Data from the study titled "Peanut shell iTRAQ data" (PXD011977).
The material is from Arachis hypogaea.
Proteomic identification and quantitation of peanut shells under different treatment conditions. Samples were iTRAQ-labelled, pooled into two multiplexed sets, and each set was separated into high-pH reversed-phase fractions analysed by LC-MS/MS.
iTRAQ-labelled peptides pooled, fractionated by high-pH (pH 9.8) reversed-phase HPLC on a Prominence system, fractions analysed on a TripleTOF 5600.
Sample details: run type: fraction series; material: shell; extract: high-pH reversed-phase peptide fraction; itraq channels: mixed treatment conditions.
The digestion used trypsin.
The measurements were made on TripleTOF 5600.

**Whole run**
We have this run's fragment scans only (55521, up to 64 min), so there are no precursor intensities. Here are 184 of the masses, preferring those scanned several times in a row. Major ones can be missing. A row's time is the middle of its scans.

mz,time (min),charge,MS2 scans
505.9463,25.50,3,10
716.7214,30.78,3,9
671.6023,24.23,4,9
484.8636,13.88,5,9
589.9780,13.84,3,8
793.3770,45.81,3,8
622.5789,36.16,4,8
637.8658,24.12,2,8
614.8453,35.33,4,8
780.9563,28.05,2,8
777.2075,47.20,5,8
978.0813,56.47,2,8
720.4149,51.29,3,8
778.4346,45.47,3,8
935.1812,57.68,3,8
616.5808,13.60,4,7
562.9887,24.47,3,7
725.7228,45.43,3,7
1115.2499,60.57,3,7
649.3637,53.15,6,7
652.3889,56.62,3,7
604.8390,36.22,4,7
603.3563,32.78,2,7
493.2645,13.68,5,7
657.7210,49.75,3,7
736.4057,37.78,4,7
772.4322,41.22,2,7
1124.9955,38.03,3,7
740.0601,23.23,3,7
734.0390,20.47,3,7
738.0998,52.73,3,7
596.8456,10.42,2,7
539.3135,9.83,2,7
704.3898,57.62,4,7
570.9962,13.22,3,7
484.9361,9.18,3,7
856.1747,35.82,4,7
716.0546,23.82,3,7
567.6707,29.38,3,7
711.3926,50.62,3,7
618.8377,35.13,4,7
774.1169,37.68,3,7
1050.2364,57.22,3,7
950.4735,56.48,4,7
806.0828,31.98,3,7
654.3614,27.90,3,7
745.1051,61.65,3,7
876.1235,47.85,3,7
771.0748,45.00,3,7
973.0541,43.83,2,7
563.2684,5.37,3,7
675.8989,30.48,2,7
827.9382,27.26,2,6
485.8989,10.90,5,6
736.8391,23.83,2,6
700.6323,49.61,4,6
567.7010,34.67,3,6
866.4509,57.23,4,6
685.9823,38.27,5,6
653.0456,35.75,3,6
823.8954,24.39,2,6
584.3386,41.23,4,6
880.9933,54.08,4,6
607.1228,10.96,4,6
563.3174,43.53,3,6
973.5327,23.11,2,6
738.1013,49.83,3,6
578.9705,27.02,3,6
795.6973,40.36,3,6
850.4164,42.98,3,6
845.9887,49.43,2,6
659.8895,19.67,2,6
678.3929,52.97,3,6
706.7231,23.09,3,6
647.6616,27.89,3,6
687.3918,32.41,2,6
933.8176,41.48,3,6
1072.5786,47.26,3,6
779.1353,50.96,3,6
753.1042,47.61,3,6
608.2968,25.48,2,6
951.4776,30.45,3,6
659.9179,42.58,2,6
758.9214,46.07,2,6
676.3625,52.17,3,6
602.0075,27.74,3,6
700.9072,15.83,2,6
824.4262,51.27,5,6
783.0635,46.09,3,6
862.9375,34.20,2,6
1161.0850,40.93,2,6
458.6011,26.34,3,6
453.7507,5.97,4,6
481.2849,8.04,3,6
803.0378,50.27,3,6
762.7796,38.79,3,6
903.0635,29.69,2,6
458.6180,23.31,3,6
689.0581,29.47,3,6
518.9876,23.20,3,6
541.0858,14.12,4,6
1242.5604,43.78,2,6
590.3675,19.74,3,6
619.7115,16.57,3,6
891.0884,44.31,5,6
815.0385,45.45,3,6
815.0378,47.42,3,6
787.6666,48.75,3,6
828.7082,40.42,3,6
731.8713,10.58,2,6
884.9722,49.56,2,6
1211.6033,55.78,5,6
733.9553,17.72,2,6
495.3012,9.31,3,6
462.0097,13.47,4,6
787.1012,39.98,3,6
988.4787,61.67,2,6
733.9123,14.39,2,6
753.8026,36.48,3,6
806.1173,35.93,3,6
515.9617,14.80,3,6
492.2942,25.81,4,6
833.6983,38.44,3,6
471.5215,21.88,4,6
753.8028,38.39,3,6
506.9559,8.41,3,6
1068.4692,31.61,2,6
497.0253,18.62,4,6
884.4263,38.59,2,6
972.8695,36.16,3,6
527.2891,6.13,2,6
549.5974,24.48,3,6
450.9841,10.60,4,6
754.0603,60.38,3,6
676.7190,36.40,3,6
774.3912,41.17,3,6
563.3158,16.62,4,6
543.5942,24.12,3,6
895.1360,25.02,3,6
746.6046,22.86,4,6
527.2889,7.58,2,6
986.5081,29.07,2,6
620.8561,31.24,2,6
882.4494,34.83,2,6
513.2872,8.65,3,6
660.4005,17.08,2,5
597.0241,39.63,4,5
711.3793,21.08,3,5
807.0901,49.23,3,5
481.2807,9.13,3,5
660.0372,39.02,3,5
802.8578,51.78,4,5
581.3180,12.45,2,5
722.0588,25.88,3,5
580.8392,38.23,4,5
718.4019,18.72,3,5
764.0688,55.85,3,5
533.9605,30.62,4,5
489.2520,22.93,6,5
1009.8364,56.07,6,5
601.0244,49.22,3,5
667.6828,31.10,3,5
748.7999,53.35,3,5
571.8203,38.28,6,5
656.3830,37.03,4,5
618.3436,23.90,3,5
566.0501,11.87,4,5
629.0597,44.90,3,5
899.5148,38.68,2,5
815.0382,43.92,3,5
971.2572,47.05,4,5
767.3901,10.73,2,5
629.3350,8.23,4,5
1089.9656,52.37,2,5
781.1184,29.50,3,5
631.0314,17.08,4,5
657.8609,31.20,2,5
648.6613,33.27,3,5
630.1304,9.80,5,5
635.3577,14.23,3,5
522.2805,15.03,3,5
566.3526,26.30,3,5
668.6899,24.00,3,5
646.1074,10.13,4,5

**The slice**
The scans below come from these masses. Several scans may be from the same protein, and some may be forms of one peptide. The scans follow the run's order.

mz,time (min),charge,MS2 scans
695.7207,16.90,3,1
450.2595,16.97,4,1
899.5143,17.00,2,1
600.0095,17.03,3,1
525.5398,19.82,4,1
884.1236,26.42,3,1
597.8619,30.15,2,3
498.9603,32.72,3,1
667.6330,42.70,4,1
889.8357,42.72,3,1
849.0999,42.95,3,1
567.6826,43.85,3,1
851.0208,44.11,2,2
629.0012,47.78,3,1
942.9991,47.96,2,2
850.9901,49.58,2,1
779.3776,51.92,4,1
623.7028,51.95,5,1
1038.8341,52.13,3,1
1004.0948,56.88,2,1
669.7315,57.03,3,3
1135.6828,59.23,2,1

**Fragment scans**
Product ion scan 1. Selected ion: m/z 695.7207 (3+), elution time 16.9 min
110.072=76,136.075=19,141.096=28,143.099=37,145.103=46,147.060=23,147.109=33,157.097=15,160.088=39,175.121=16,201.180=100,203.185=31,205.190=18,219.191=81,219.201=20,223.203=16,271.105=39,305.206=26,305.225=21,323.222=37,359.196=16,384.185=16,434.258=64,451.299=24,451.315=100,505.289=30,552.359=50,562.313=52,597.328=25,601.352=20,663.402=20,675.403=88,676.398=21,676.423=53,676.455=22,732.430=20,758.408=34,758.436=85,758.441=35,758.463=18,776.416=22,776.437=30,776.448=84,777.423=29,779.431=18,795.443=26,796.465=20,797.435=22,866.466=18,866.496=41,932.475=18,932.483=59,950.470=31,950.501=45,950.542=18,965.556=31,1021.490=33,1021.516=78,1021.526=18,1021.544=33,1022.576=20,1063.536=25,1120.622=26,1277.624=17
Likeliest peptide: no peptide assigned

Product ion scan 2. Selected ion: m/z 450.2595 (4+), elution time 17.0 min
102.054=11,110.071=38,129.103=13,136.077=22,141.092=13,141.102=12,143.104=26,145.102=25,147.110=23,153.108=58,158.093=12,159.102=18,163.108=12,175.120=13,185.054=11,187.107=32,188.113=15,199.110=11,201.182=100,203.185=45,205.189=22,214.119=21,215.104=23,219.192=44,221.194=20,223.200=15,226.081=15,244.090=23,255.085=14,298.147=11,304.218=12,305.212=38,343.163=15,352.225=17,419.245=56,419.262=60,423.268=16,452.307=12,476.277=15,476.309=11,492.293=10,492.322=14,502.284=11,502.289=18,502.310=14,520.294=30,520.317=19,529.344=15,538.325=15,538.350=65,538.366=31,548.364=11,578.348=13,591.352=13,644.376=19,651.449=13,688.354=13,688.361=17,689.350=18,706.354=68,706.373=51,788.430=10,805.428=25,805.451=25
Likeliest peptide: (+304.21)-NTADVVNELSK(+304.21) 99%
From: Metalloenzyme domain-containing protein (Ahy_A04g017392, A0A445DAV0)
Peak annotations: 102.054 imm E, 305.212 cleaved tag, 419.262 b1+, 502.289 b2-H2O+, 520.294 b2+, 538.325 y7-NH3++, 538.350 y2+, 688.354 b4-H2O+, 689.350 b4-NH3+, 706.373 b4+, 805.428 b5+

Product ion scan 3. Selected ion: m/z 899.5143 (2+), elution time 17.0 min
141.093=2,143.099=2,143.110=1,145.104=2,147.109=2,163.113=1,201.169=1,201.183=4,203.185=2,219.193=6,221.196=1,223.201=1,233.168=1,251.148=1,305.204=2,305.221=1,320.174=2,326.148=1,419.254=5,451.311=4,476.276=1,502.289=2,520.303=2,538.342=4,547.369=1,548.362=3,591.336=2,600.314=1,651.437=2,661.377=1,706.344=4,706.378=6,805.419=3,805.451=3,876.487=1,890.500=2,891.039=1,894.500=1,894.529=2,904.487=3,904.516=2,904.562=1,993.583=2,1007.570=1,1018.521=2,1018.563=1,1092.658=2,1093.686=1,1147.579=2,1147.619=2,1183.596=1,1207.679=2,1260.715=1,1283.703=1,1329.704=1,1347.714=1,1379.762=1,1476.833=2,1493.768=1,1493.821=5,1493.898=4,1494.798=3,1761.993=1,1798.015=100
Same neutral mass as scan 2, in a different charge state and at about the same time. Recurring here: that scan's b1+, b2+, b4+ and y2+.
Likeliest peptide: (+304.21)-NTADVVNELSK(+304.21) 99%
From: Metalloenzyme domain-containing protein (Ahy_A04g017392, A0A445DAV0)
Peak annotations: 419.254 b1+, 451.311 y1+, 502.289 b2-H2O+, 520.303 b2+, 538.342 y2+, 591.336 b3+, 651.437 y3+, 706.378 b4+, 805.451 b5+, 890.500 precursor-H2O++, 894.529 y5+, 904.516 b6+, 993.583 y6+, 1018.563 b7+, 1092.658 y7+, 1147.579 b8+, 1207.679 y8+, 1260.715 y9-H2O+, 1329.704 b10-H2O+, 1347.714 b10+, 1379.762 y10+, 1798.015 precursor+

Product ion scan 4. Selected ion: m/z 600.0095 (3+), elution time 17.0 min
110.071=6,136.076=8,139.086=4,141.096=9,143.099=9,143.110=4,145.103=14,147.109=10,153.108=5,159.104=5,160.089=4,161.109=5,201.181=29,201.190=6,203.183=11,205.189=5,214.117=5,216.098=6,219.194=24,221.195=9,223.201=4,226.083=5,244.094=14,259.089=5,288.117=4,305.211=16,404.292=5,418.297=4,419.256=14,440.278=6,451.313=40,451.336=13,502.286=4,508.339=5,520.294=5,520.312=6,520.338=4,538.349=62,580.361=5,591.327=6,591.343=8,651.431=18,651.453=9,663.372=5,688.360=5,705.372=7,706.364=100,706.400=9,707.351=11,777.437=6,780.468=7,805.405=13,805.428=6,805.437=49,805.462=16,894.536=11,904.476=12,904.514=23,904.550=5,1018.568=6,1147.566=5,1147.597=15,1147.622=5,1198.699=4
The same neutral mass as scan 2, at another charge and at about the same time. The peaks in common include scan 2's b1+, b4+, b5+ and y2+.
Likeliest peptide: (+304.21)-NTADVVNELSK(+304.21) 99%
From: Metalloenzyme domain-containing protein (Ahy_A04g017392, A0A445DAV0)
Peak annotations: 214.117 internal-VN, 216.098 internal-NE-CO, 226.083 internal-NE-H2O, 244.094 internal-NE, 288.117 internal-TAD, 305.211 cleaved tag, 419.256 b1+, 451.313 y1+, 502.286 b2-H2O+, 520.312 b2+, 520.338 y2-H2O+, 538.349 y2+, 591.343 b3+, 651.431 y3+, 688.360 b4-H2O+, 706.364 b4+, 777.437 a5+, 780.468 y4+, 805.437 b5+, 894.536 y5+, 904.514 b6+, 1147.597 b8+

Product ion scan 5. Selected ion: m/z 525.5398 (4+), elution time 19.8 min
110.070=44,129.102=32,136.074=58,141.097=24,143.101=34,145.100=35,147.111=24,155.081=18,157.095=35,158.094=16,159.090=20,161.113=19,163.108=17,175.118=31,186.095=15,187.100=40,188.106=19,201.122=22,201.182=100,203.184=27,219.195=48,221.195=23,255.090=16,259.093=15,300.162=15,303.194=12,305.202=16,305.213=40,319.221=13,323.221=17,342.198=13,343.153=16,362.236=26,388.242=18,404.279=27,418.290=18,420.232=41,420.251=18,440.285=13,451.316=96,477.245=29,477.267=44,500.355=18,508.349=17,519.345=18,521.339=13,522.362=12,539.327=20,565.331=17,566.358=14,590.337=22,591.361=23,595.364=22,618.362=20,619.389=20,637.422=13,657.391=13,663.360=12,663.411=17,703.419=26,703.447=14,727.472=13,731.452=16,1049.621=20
Likeliest peptide: no confident match

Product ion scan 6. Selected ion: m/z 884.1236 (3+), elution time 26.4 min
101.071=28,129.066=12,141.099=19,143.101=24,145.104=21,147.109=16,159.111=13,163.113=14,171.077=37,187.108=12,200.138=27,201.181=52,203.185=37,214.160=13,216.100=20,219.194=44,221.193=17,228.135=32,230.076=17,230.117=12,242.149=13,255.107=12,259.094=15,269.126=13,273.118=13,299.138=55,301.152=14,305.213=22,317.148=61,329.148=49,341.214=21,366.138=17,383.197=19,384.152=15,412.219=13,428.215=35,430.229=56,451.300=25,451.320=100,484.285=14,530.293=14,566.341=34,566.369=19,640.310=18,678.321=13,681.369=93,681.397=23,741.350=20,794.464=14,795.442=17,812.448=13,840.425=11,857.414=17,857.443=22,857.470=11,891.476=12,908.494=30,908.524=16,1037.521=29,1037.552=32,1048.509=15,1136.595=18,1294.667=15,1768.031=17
Likeliest peptide: STQIVDNVVQGSQASVENIDDK(+304.21) 99%
From: Protein SIEVE ELEMENT OCCLUSION B (Ahy_A09g043248, A0A445BHW9)
Peak annotations: 101.071 imm Q, 171.077 b2-H2O+, 255.107 internal-QGS-H2O, 273.118 internal-QGS, 299.138 b3-H2O+, 305.213 cleaved tag, 317.148 b3+, 412.219 b4-H2O+, 428.215 internal-VDNV, 430.229 b4+, 451.320 y1+, 566.341 y2+, 681.369 y3+, 741.350 b7-NH3+, 794.464 y4+, 840.425 b8-NH3+, 857.443 b8+, 891.476 y5-NH3+, 908.494 y5+, 1037.552 y6+, 1136.595 y7+, 1294.667 y9+

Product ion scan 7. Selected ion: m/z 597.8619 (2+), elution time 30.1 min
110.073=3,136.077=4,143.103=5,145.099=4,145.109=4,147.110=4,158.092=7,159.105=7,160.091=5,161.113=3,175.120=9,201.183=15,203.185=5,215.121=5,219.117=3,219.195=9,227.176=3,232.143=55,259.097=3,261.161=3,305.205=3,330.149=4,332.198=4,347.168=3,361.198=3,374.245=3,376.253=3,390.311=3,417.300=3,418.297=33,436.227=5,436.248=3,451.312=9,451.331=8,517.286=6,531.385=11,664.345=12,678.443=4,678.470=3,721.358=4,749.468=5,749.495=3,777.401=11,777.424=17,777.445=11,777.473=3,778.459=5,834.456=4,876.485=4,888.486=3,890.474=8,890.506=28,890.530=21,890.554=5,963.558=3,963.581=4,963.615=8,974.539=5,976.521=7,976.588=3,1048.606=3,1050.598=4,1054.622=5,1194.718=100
Likeliest peptide: (+304.21)-LLFAVDGR 99%
From: Omega-hydroxypalmitate O-feruloyl transferase (Ahy_B06g084679, A0A444YSI8)
Peak annotations: 158.092 y1-NH3+, 175.120 y1+, 232.143 y2+, 332.198 internal-LFA, 347.168 y3+, 418.297 b1+, 531.385 b2+, 664.345 y6+, 678.443 b3+, 749.495 b4+, 777.424 y7+, 963.581 b6+, 1194.718 precursor+

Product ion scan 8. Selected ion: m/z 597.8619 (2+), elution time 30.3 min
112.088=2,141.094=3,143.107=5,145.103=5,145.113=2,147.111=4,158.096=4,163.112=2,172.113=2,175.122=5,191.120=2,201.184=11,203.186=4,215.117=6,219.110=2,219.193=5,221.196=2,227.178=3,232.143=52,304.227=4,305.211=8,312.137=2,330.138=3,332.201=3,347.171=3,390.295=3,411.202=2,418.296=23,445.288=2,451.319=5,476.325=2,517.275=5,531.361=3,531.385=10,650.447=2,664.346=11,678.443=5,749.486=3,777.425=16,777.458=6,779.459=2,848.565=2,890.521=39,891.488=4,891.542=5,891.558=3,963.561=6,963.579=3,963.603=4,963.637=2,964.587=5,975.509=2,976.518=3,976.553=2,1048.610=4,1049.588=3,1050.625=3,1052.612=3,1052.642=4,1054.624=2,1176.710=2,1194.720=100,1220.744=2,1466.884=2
The same precursor as scan 7 and at about the same time. Recurring here: scan 7's b3+, b4+, b6+, y1+, y2+, y3+, y6+ and y7+.
Likeliest peptide: (+304.21)-LLFAVDGR 99%
From: Omega-hydroxypalmitate O-feruloyl transferase (Ahy_B06g084679, A0A444YSI8)
Peak annotations: 112.088 imm R-NH3, 158.096 y1-NH3+, 175.122 y1+, 215.117 y2-NH3+, 232.143 y2+, 330.138 y3-NH3+, 332.201 internal-LFA, 347.171 y3+, 390.295 a1+, 418.296 b1+, 517.275 y5+, 531.385 b2+, 650.447 a3+, 664.346 y6+, 678.443 b3+, 749.486 b4+, 777.425 y7+, 848.565 b5+, 963.579 b6+, 1194.720 precursor+

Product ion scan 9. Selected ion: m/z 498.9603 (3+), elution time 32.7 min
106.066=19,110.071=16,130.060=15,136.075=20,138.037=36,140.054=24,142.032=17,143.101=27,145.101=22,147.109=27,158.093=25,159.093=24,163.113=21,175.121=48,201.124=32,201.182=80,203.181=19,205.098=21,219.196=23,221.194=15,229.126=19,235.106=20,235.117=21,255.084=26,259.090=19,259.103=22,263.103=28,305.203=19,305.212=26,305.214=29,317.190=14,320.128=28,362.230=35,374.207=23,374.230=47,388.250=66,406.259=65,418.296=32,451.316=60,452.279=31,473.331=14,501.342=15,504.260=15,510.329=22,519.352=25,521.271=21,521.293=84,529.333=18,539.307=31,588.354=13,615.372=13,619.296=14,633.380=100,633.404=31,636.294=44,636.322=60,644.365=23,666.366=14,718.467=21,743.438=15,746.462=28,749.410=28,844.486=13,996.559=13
Likeliest peptide: (+304.21)-TINLIDFGAAR 99%
From: ABC1 atypical kinase-like domain-containing protein (Ahy_B10g106113, A0A444X9V4)
Peak annotations: 158.093 y1-NH3+, 175.121 y1+, 229.126 y2-NH3+, 305.214 cleaved tag, 317.190 y3+, 320.128 internal-DFG, 406.259 b1+, 501.342 b2-H2O+, 504.260 y5-NH3+, 519.352 b2+, 521.293 y5+, 615.372 b3-H2O+, 633.380 b3+, 636.322 y6+, 746.462 b4+

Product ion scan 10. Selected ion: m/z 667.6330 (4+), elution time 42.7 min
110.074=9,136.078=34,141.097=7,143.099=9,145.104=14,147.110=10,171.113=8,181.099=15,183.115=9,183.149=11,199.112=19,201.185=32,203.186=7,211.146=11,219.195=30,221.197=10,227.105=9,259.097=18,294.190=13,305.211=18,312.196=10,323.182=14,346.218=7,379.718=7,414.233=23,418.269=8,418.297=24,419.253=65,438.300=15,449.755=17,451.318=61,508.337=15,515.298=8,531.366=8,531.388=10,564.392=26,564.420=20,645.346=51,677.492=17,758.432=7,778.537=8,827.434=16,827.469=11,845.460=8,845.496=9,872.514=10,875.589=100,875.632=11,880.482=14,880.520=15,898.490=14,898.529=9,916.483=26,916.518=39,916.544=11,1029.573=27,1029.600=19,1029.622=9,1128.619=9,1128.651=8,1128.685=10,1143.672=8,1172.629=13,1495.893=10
Likeliest peptide: (+304.21)-LISFDYEPIAAASIGQVHK(+304.21) 90%
From: ABC1 atypical kinase-like domain-containing protein (Ahy_B10g106113, A0A444X9V4)
Peak annotations: 110.074 imm H, 136.078 imm Y, 305.211 cleaved tag, 418.297 b1+, 451.318 y1+, 531.388 b2+, 872.514 y5+, 880.520 b5+, 1143.672 y8+, 1172.629 b7+, 1495.893 y12+
Another precursor seems to contribute: (+304.21)-NPEISALVPTLLK(+304.21)/3 at m/z 668.42, with 677.492 y3+, 758.432 b4+, 778.537 y4+, 875.589 y5+, 1128.651 b8+

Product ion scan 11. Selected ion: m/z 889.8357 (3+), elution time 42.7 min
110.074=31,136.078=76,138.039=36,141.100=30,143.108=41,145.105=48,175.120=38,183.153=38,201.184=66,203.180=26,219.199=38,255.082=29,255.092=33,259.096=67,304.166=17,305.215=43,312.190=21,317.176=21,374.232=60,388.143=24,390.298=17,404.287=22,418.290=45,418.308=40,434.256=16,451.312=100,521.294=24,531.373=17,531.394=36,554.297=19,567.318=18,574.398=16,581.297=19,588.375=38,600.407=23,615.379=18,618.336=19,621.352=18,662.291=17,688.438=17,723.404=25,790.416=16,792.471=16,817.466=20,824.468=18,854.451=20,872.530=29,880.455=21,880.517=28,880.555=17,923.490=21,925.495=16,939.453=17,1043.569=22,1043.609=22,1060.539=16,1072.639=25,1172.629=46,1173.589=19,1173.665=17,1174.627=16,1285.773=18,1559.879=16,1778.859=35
Same neutral mass as scan 10, in a different charge state and at about the same time. Shared peaks include scan 10's b1+, b5+, b7+, y1+ and y5+.
Likeliest peptide: (+304.21)-LISFDYEPIAAASIGQVHK(+304.21) 99%
From: ABC1 atypical kinase-like domain-containing protein (Ahy_B10g106113, A0A444X9V4)
Peak annotations: 110.074 imm H, 136.078 imm Y, 390.298 a1+, 418.290 b1+, 451.312 y1+, 531.373 b2+, 588.375 y2+, 600.407 b3-H2O+, 872.530 y5+, 880.517 b5+, 1043.569 b6+, 1060.539 y17-NH3++, 1072.639 y7+, 1172.629 b7+, 1285.773 y10+

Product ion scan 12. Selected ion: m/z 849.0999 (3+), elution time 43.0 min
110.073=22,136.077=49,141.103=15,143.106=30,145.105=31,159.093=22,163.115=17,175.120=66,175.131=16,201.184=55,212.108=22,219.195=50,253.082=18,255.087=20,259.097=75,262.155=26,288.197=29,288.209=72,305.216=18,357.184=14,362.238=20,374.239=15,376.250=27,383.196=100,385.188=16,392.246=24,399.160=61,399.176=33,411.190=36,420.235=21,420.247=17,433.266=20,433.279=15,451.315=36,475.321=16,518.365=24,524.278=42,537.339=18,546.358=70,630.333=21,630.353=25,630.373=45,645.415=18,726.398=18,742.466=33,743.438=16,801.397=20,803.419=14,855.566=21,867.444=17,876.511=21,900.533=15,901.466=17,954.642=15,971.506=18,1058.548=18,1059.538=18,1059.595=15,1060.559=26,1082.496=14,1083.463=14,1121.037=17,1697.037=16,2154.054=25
Likeliest peptide: no peptide assigned

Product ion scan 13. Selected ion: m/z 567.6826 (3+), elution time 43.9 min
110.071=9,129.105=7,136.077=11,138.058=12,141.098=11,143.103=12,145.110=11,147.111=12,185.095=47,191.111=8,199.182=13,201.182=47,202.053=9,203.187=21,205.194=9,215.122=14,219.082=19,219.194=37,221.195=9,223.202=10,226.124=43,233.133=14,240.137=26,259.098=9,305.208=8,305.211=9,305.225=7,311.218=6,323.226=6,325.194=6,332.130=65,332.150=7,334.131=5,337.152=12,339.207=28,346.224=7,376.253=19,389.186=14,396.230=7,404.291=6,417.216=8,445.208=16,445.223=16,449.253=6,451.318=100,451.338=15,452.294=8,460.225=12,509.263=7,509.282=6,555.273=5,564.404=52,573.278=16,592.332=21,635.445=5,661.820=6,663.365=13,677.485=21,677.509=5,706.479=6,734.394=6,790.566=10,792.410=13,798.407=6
Likeliest peptide: (+42.01)-AAM(+15.99)LQPQIILLK(+304.21) 99%
From: T-complex protein 1 subunit eta (Ahy_B07g088363, A0A444YEC9)
Peak annotations: 185.095 b2+, 305.211 cleaved tag, 332.130 b3+, 389.186 internal-M(+15.99)LQ, 417.216 a4+, 445.208 b4+, 451.318 y1+, 460.225 internal-AM(+15.99)LQ, 564.404 y2+, 573.278 b5+, 677.485 y3+, 790.566 y4+
Another precursor seems to contribute: (+304.21)-ATDAESTEVILEAALK(+304.21)/4 at m/z 568.08, with 635.445 y3+, 663.365 b4+, 706.479 y4+, 792.410 b5+

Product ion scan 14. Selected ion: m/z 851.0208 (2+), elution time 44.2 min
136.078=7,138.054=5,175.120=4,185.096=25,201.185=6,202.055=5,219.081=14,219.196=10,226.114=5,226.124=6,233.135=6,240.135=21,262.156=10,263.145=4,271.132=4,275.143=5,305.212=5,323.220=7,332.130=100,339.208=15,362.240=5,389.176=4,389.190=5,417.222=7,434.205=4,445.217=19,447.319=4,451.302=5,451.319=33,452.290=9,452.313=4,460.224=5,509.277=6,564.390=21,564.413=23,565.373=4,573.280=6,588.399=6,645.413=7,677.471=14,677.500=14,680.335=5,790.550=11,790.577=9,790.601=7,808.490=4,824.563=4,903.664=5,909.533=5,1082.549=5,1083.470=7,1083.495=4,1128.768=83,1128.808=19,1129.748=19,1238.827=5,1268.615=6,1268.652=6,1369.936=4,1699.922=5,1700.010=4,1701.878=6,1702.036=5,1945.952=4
Same neutral mass as scan 13, in a different charge state and at about the same time. Recurring here: that scan's b2+, b3+, b4+, b5+, y1+, y2+, y3+ and y4+.
Likeliest peptide: (+42.01)-AAM(+15.99)LQPQIILLK(+304.21) 99%
From: T-complex protein 1 subunit eta (Ahy_B07g088363, A0A444YEC9)
Peak annotations: 185.096 b2+, 219.081 internal-AM(+15.99), 332.130 b3+, 339.208 internal-LQP, 389.190 internal-M(+15.99)LQ, 417.222 a4+, 445.217 b4+, 451.319 y1+, 452.290 internal-PQII, 460.224 internal-AM(+15.99)LQ, 509.277 b5-CH4SO+, 564.413 y2+, 565.373 internal-PQIIL, 573.280 b5+, 677.500 y3+, 790.577 y4+, 903.664 y5+, 1128.768 y7+, 1369.936 y9+

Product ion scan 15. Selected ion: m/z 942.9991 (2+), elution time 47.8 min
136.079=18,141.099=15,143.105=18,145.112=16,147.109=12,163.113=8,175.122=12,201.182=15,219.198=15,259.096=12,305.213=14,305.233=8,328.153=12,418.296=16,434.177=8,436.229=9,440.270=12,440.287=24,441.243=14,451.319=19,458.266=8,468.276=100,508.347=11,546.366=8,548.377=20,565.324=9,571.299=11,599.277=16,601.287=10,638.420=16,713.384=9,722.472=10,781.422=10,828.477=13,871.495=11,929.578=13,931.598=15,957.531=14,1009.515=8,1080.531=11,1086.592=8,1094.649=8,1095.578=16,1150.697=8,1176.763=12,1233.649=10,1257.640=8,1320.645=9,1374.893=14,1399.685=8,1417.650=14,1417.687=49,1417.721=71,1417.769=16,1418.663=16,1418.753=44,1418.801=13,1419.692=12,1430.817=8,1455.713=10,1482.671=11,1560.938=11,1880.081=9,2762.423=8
Likeliest peptide: (+304.21)-YPSFEEALSVPWR 99%
From: Ubiquitin-like 1-activating enzyme E1A (Ahy_B06g081048, A0A444YJV0)
Peak annotations: 136.079 imm Y, 175.122 y1+, 305.213 cleaved tag, 440.287 a1+, 468.276 b1+, 565.324 b2+, 781.422 b4-H2O+, 828.477 y7+, 957.531 y8+, 1233.649 y10+, 1320.645 y11+, 1399.685 y12-H2O+, 1417.721 y12+

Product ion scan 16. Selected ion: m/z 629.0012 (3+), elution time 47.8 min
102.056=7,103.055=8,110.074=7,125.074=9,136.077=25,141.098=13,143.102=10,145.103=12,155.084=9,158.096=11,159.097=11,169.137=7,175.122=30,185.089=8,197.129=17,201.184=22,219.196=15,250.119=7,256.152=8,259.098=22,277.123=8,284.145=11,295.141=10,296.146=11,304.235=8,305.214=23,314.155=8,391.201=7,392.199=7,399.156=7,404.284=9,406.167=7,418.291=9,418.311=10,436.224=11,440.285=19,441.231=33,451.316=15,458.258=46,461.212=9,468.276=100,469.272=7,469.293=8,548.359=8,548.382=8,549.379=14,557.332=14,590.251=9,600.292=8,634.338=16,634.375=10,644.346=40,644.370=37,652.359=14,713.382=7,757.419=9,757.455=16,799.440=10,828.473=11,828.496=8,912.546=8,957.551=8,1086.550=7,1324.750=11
The same neutral mass as scan 15, at another charge and at about the same time. Recurring here: that scan's b1+, y1+ and y7+.
Likeliest peptide: (+304.21)-YPSFEEALSVPWR 99%
From: Ubiquitin-like 1-activating enzyme E1A (Ahy_B06g081048, A0A444YJV0)
Peak annotations: 102.056 imm E, 136.077 imm Y, 175.122 y1+, 305.214 cleaved tag, 440.285 a1+, 441.231 y3-NH3+, 458.258 y3+, 468.276 b1+, 634.338 b3-H2O+, 644.346 y5+, 652.359 b3+, 799.440 b4+, 828.473 y7+, 1086.550 y9+

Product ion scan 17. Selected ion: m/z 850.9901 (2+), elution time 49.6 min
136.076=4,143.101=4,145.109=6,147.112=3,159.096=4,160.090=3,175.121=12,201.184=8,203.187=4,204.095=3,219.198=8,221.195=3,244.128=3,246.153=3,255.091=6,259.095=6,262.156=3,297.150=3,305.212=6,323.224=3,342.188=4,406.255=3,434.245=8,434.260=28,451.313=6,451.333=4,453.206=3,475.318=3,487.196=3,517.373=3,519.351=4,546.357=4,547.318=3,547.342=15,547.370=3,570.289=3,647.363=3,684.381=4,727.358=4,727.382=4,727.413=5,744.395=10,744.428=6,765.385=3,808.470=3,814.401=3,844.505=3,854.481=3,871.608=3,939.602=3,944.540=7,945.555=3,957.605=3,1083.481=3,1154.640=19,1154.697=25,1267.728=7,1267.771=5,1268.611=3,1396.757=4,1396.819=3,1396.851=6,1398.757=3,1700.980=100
Likeliest peptide: (+304.21)-ELPLSIPPFLDR 90%
From: Omega-hydroxypalmitate O-feruloyl transferase (Ahy_B06g084679, A0A444YSI8)
Peak annotations: 175.121 y1+, 305.212 cleaved tag, 406.255 a1+, 434.260 b1+, 519.351 a2+, 547.342 b2+, 647.363 y5+, 727.382 y6-NH3+, 744.395 y6+, 844.505 b5+, 939.602 b6-H2O+, 944.540 y8+, 957.605 b6+, 1154.640 y10+, 1267.728 y11+

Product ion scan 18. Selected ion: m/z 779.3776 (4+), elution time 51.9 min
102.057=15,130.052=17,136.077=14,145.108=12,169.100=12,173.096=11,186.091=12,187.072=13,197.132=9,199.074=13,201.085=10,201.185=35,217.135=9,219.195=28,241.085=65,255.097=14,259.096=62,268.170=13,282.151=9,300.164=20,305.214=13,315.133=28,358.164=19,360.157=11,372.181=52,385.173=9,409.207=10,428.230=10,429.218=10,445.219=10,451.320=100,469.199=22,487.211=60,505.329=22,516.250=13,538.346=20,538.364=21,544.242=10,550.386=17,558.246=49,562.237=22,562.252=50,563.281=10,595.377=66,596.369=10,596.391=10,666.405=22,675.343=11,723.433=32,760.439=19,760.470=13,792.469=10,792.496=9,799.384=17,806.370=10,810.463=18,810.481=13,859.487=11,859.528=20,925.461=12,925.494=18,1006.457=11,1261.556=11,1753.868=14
Likeliest peptide: (+42.01)-SELDAQIPTTFDPFAEANAEDSGAGSK(+304.21) 99%
From: SUI1 domain-containing protein (Ahy_A08g040011, A0A445BXW3)
Peak annotations: 130.052 b1+, 187.072 internal-DA, 241.085 b2-H2O+, 259.096 b2+, 305.214 cleaved tag, 315.133 internal-DAQ, 358.164 internal-ELD, 360.157 internal-FDP, 372.181 b3+, 451.320 y1+, 469.199 b4-H2O+, 487.211 b4+, 516.250 internal-PFAEA, 538.346 y2+, 558.246 b5+, 562.252 internal-PTTFD, 563.281 y9++, 595.377 y3+, 666.405 y4+, 723.433 y5+, 799.384 b7+, 810.463 y6+, 925.494 y7+

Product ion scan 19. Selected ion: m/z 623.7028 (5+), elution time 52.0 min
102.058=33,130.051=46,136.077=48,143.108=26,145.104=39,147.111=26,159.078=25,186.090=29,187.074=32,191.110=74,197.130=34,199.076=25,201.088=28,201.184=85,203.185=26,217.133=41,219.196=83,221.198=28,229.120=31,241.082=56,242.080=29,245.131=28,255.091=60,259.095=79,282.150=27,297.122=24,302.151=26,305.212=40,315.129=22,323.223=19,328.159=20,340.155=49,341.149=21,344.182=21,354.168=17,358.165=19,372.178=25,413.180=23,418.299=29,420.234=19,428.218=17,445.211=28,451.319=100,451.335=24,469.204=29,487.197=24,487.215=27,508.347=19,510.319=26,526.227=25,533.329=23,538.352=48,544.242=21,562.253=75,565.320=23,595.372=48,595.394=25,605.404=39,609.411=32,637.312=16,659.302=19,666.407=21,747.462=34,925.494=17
The same neutral mass as scan 18, at another charge and at about the same time. The peaks in common include scan 18's b1+, b2+, b3+, y1+, y2+, y3+, y4+ and y7+.
Likeliest peptide: (+42.01)-SELDAQIPTTFDPFAEANAEDSGAGSK(+304.21) 90%
From: SUI1 domain-containing protein (Ahy_A08g040011, A0A445BXW3)
Peak annotations: 130.051 b1+, 186.090 internal-GAG, 241.082 b2-H2O+, 259.095 b2+, 305.212 cleaved tag, 315.129 internal-DAQ, 340.155 internal-ELD-H2O, 344.182 a3+, 354.168 b3-H2O+, 358.165 internal-ELD, 372.178 b3+, 428.218 internal-LDAQ, 445.211 internal-PFAE, 451.319 y1+, 487.197 b4+, 538.352 y2+, 562.253 internal-PTTFD, 595.372 y3+, 659.302 internal-PTTFDP, 666.407 y4+, 925.494 y7+

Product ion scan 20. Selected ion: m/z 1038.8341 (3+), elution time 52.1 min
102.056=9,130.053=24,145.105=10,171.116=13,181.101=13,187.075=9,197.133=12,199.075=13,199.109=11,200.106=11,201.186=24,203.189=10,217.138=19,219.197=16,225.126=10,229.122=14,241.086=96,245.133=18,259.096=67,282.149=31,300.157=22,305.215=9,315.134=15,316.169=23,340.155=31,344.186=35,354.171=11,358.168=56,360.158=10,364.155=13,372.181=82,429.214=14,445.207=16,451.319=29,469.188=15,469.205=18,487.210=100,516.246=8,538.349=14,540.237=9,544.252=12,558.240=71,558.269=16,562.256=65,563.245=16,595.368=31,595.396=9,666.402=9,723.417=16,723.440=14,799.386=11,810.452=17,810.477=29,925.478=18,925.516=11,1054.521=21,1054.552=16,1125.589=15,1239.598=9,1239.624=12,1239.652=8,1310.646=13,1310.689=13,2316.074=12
The same neutral mass as scan 18, in a different charge state and at about the same time. The peaks in common include that scan's b7+, y1+, y2+, y3+, y4+, y5+, y6+ and y7+.
Likeliest peptide: (+42.01)-SELDAQIPTTFDPFAEANAEDSGAGSK(+304.21) 99%
From: SUI1 domain-containing protein (Ahy_A08g040011, A0A445BXW3)
Peak annotations: 102.056 a1+, 199.109 internal-PT, 241.086 b2-H2O+, 259.096 b2+, 300.157 internal-LDA, 305.215 cleaved tag, 344.186 a3+, 354.171 b3-H2O+, 360.158 internal-FDP, 372.181 b3+, 445.207 internal-PFAE, 451.319 y1+, 469.188 b4-H2O+, 487.210 b4+, 516.246 internal-PFAEA, 538.349 y2+, 540.237 b5-H2O+, 558.240 b5+, 595.368 y3+, 666.402 y4+, 723.440 y5+, 799.386 b7+, 810.452 y6+, 925.478 y7+, 1054.521 y8+, 1125.589 y9+, 1239.624 y10+, 1310.646 y11+, 2316.074 y20+

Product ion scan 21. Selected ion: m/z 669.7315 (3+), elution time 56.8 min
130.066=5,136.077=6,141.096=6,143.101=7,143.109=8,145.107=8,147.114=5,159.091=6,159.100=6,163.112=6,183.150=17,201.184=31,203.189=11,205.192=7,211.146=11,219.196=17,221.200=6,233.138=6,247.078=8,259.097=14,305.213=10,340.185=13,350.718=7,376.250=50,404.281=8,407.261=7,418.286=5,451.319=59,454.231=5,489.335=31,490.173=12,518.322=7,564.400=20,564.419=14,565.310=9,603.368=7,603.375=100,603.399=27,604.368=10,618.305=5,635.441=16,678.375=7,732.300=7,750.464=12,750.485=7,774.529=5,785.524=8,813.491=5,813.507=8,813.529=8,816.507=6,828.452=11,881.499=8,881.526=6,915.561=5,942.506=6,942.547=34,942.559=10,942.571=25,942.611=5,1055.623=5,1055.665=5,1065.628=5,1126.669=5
Likeliest peptide: (+304.21)-AINPLELAMDALK(+304.21) 99%
From: Acetylornithine deacetylase (Ahy_B05g079769, A0A444ZAW8)
Peak annotations: 183.150 internal-PL-CO, 211.146 internal-PL, 305.213 cleaved tag, 340.185 internal-PLE, 376.250 b1+, 451.319 y1+, 454.231 internal-NPLE, 489.335 b2+, 564.400 y2+, 603.375 b3+, 635.441 y3+, 750.464 y4+, 813.507 b5+, 881.499 y5+, 942.559 b6+, 1055.623 b7+, 1065.628 y7+, 1126.669 b8+

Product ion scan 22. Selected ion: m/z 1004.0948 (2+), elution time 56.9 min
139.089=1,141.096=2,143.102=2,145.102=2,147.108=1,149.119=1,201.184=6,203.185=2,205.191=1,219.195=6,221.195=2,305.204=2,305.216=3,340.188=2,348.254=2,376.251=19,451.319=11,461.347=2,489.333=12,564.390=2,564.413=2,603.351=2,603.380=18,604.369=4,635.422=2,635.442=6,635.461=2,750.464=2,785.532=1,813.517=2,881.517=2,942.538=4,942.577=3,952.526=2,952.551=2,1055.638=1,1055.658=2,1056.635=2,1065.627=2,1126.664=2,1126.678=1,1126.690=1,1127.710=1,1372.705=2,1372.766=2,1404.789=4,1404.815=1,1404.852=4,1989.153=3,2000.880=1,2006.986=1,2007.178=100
The same neutral mass as scan 21, at another charge and at about the same time. Recurring here: scan 21's b7+, b8+, y1+, y2+, y3+, y4+, y5+ and y7+.
Likeliest peptide: (+304.21)-AINPLELAMDALK(+304.21) 99%
From: Acetylornithine deacetylase (Ahy_B05g079769, A0A444ZAW8)
Peak annotations: 305.216 cleaved tag, 340.188 internal-PLE, 348.254 a1+, 376.251 b1+, 451.319 y1+, 461.347 a2+, 489.333 b2+, 564.413 y2+, 603.380 b3+, 635.442 y3+, 750.464 y4+, 813.517 b5+, 881.517 y5+, 942.538 b6+, 952.551 y6+, 1055.638 b7+, 1065.627 y7+, 1126.678 b8+, 1372.766 b10+, 1404.815 y10+, 2007.178 precursor+

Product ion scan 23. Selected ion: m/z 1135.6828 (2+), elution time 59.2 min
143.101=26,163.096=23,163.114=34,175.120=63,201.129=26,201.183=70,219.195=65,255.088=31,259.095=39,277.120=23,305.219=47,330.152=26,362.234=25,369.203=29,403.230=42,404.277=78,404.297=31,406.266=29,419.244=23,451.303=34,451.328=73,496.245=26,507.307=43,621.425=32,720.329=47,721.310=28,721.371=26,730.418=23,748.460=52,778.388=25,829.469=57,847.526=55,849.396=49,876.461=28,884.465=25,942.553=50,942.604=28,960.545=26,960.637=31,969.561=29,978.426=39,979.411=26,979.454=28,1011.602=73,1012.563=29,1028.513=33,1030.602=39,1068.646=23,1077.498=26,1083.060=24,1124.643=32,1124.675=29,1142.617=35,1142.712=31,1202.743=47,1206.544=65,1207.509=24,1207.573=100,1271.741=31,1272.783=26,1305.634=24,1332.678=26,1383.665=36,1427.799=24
Likeliest peptide: (+304.21)-TTLQVIELVFELEK(+304.21) 90%
From: Protein SIEVE ELEMENT OCCLUSION B (Ahy_A09g043248, A0A445BHW9)
Peak annotations: 406.266 b1+, 451.328 y1+, 507.307 b2+, 748.460 b4+, 847.526 b5+, 942.604 b6-H2O+, 969.561 y5+, 1068.646 y6+, 1202.743 b8+
Another precursor seems to contribute: (+304.21)-VGPDGVLSIESSSSFETTVEVEEGMEIDR/3 at m/z 1134.89, with 175.120 y1+, 403.230 y3+, 978.426 y8+, 1077.498 y9+, 1206.544 y10+

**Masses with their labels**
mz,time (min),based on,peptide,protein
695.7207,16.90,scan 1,unlabelled,-
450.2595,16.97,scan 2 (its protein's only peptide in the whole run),(+304.21)-NTADVVNELSK(+304.21),Metalloenzyme domain-containing protein (A0A445DAV0) (rests on one peptide)
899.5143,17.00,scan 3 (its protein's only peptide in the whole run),(+304.21)-NTADVVNELSK(+304.21),Metalloenzyme domain-containing protein (A0A445DAV0) (rests on one peptide)
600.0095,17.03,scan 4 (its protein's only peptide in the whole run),(+304.21)-NTADVVNELSK(+304.21),Metalloenzyme domain-containing protein (A0A445DAV0) (rests on one peptide)
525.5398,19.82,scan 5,unlabelled,-
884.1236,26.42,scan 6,STQIVDNVVQGSQASVENIDDK(+304.21),Protein SIEVE ELEMENT OCCLUSION B (A0A445BHW9)
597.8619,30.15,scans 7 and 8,(+304.21)-LLFAVDGR,Omega-hydroxypalmitate O-feruloyl transferase (A0A444YSI8)
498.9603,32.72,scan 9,(+304.21)-TINLIDFGAAR,ABC1 atypical kinase-like domain-containing protein (A0A444X9V4)
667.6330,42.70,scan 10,(+304.21)-LISFDYEPIAAASIGQVHK(+304.21),ABC1 atypical kinase-like domain-containing protein (A0A444X9V4)
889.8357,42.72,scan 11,(+304.21)-LISFDYEPIAAASIGQVHK(+304.21),ABC1 atypical kinase-like domain-containing protein (A0A444X9V4)
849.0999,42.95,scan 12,unlabelled,-
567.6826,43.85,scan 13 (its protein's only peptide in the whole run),(+42.01)-AAM(+15.99)LQPQIILLK(+304.21),T-complex protein 1 subunit eta (A0A444YEC9) (rests on one peptide)
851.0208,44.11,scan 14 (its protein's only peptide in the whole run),(+42.01)-AAM(+15.99)LQPQIILLK(+304.21),T-complex protein 1 subunit eta (A0A444YEC9) (rests on one peptide)
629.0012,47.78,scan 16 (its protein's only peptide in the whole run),(+304.21)-YPSFEEALSVPWR,Ubiquitin-like 1-activating enzyme E1A (A0A444YJV0) (rests on one peptide)
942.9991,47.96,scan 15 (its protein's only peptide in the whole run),(+304.21)-YPSFEEALSVPWR,Ubiquitin-like 1-activating enzyme E1A (A0A444YJV0) (rests on one peptide)
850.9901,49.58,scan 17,(+304.21)-ELPLSIPPFLDR,Omega-hydroxypalmitate O-feruloyl transferase (A0A444YSI8)
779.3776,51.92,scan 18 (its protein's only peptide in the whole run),(+42.01)-SELDAQIPTTFDPFAEANAEDSGAGSK(+304.21),SUI1 domain-containing protein (A0A445BXW3) (rests on one peptide)
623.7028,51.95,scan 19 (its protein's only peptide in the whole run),(+42.01)-SELDAQIPTTFDPFAEANAEDSGAGSK(+304.21),SUI1 domain-containing protein (A0A445BXW3) (rests on one peptide)
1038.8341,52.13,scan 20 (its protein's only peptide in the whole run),(+42.01)-SELDAQIPTTFDPFAEANAEDSGAGSK(+304.21),SUI1 domain-containing protein (A0A445BXW3) (rests on one peptide)
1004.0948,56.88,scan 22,(+304.21)-AINPLELAMDALK(+304.21),Acetylornithine deacetylase (A0A444ZAW8)
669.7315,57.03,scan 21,(+304.21)-AINPLELAMDALK(+304.21),Acetylornithine deacetylase (A0A444ZAW8)
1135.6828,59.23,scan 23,(+304.21)-TTLQVIELVFELEK(+304.21),Protein SIEVE ELEMENT OCCLUSION B (A0A445BHW9)

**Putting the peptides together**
- Scans 6 and 23: 2 peptides of Protein SIEVE ELEMENT OCCLUSION B (Ahy_A09g043248, A0A445BHW9). These scans cover residues 59-80 and 191-204 of its 671 residues.
- Scans 7, 8 and 17: 2 peptides of Omega-hydroxypalmitate O-feruloyl transferase (Ahy_B06g084679, A0A444YSI8). These scans cover residues 188-199 and 290-297 of its 436 residues.
- Scans 9, 10 and 11: 2 peptides of ABC1 atypical kinase-like domain-containing protein (Ahy_B10g106113, A0A444X9V4). These scans cover residues 306-324 and 504-514 of its 660 residues.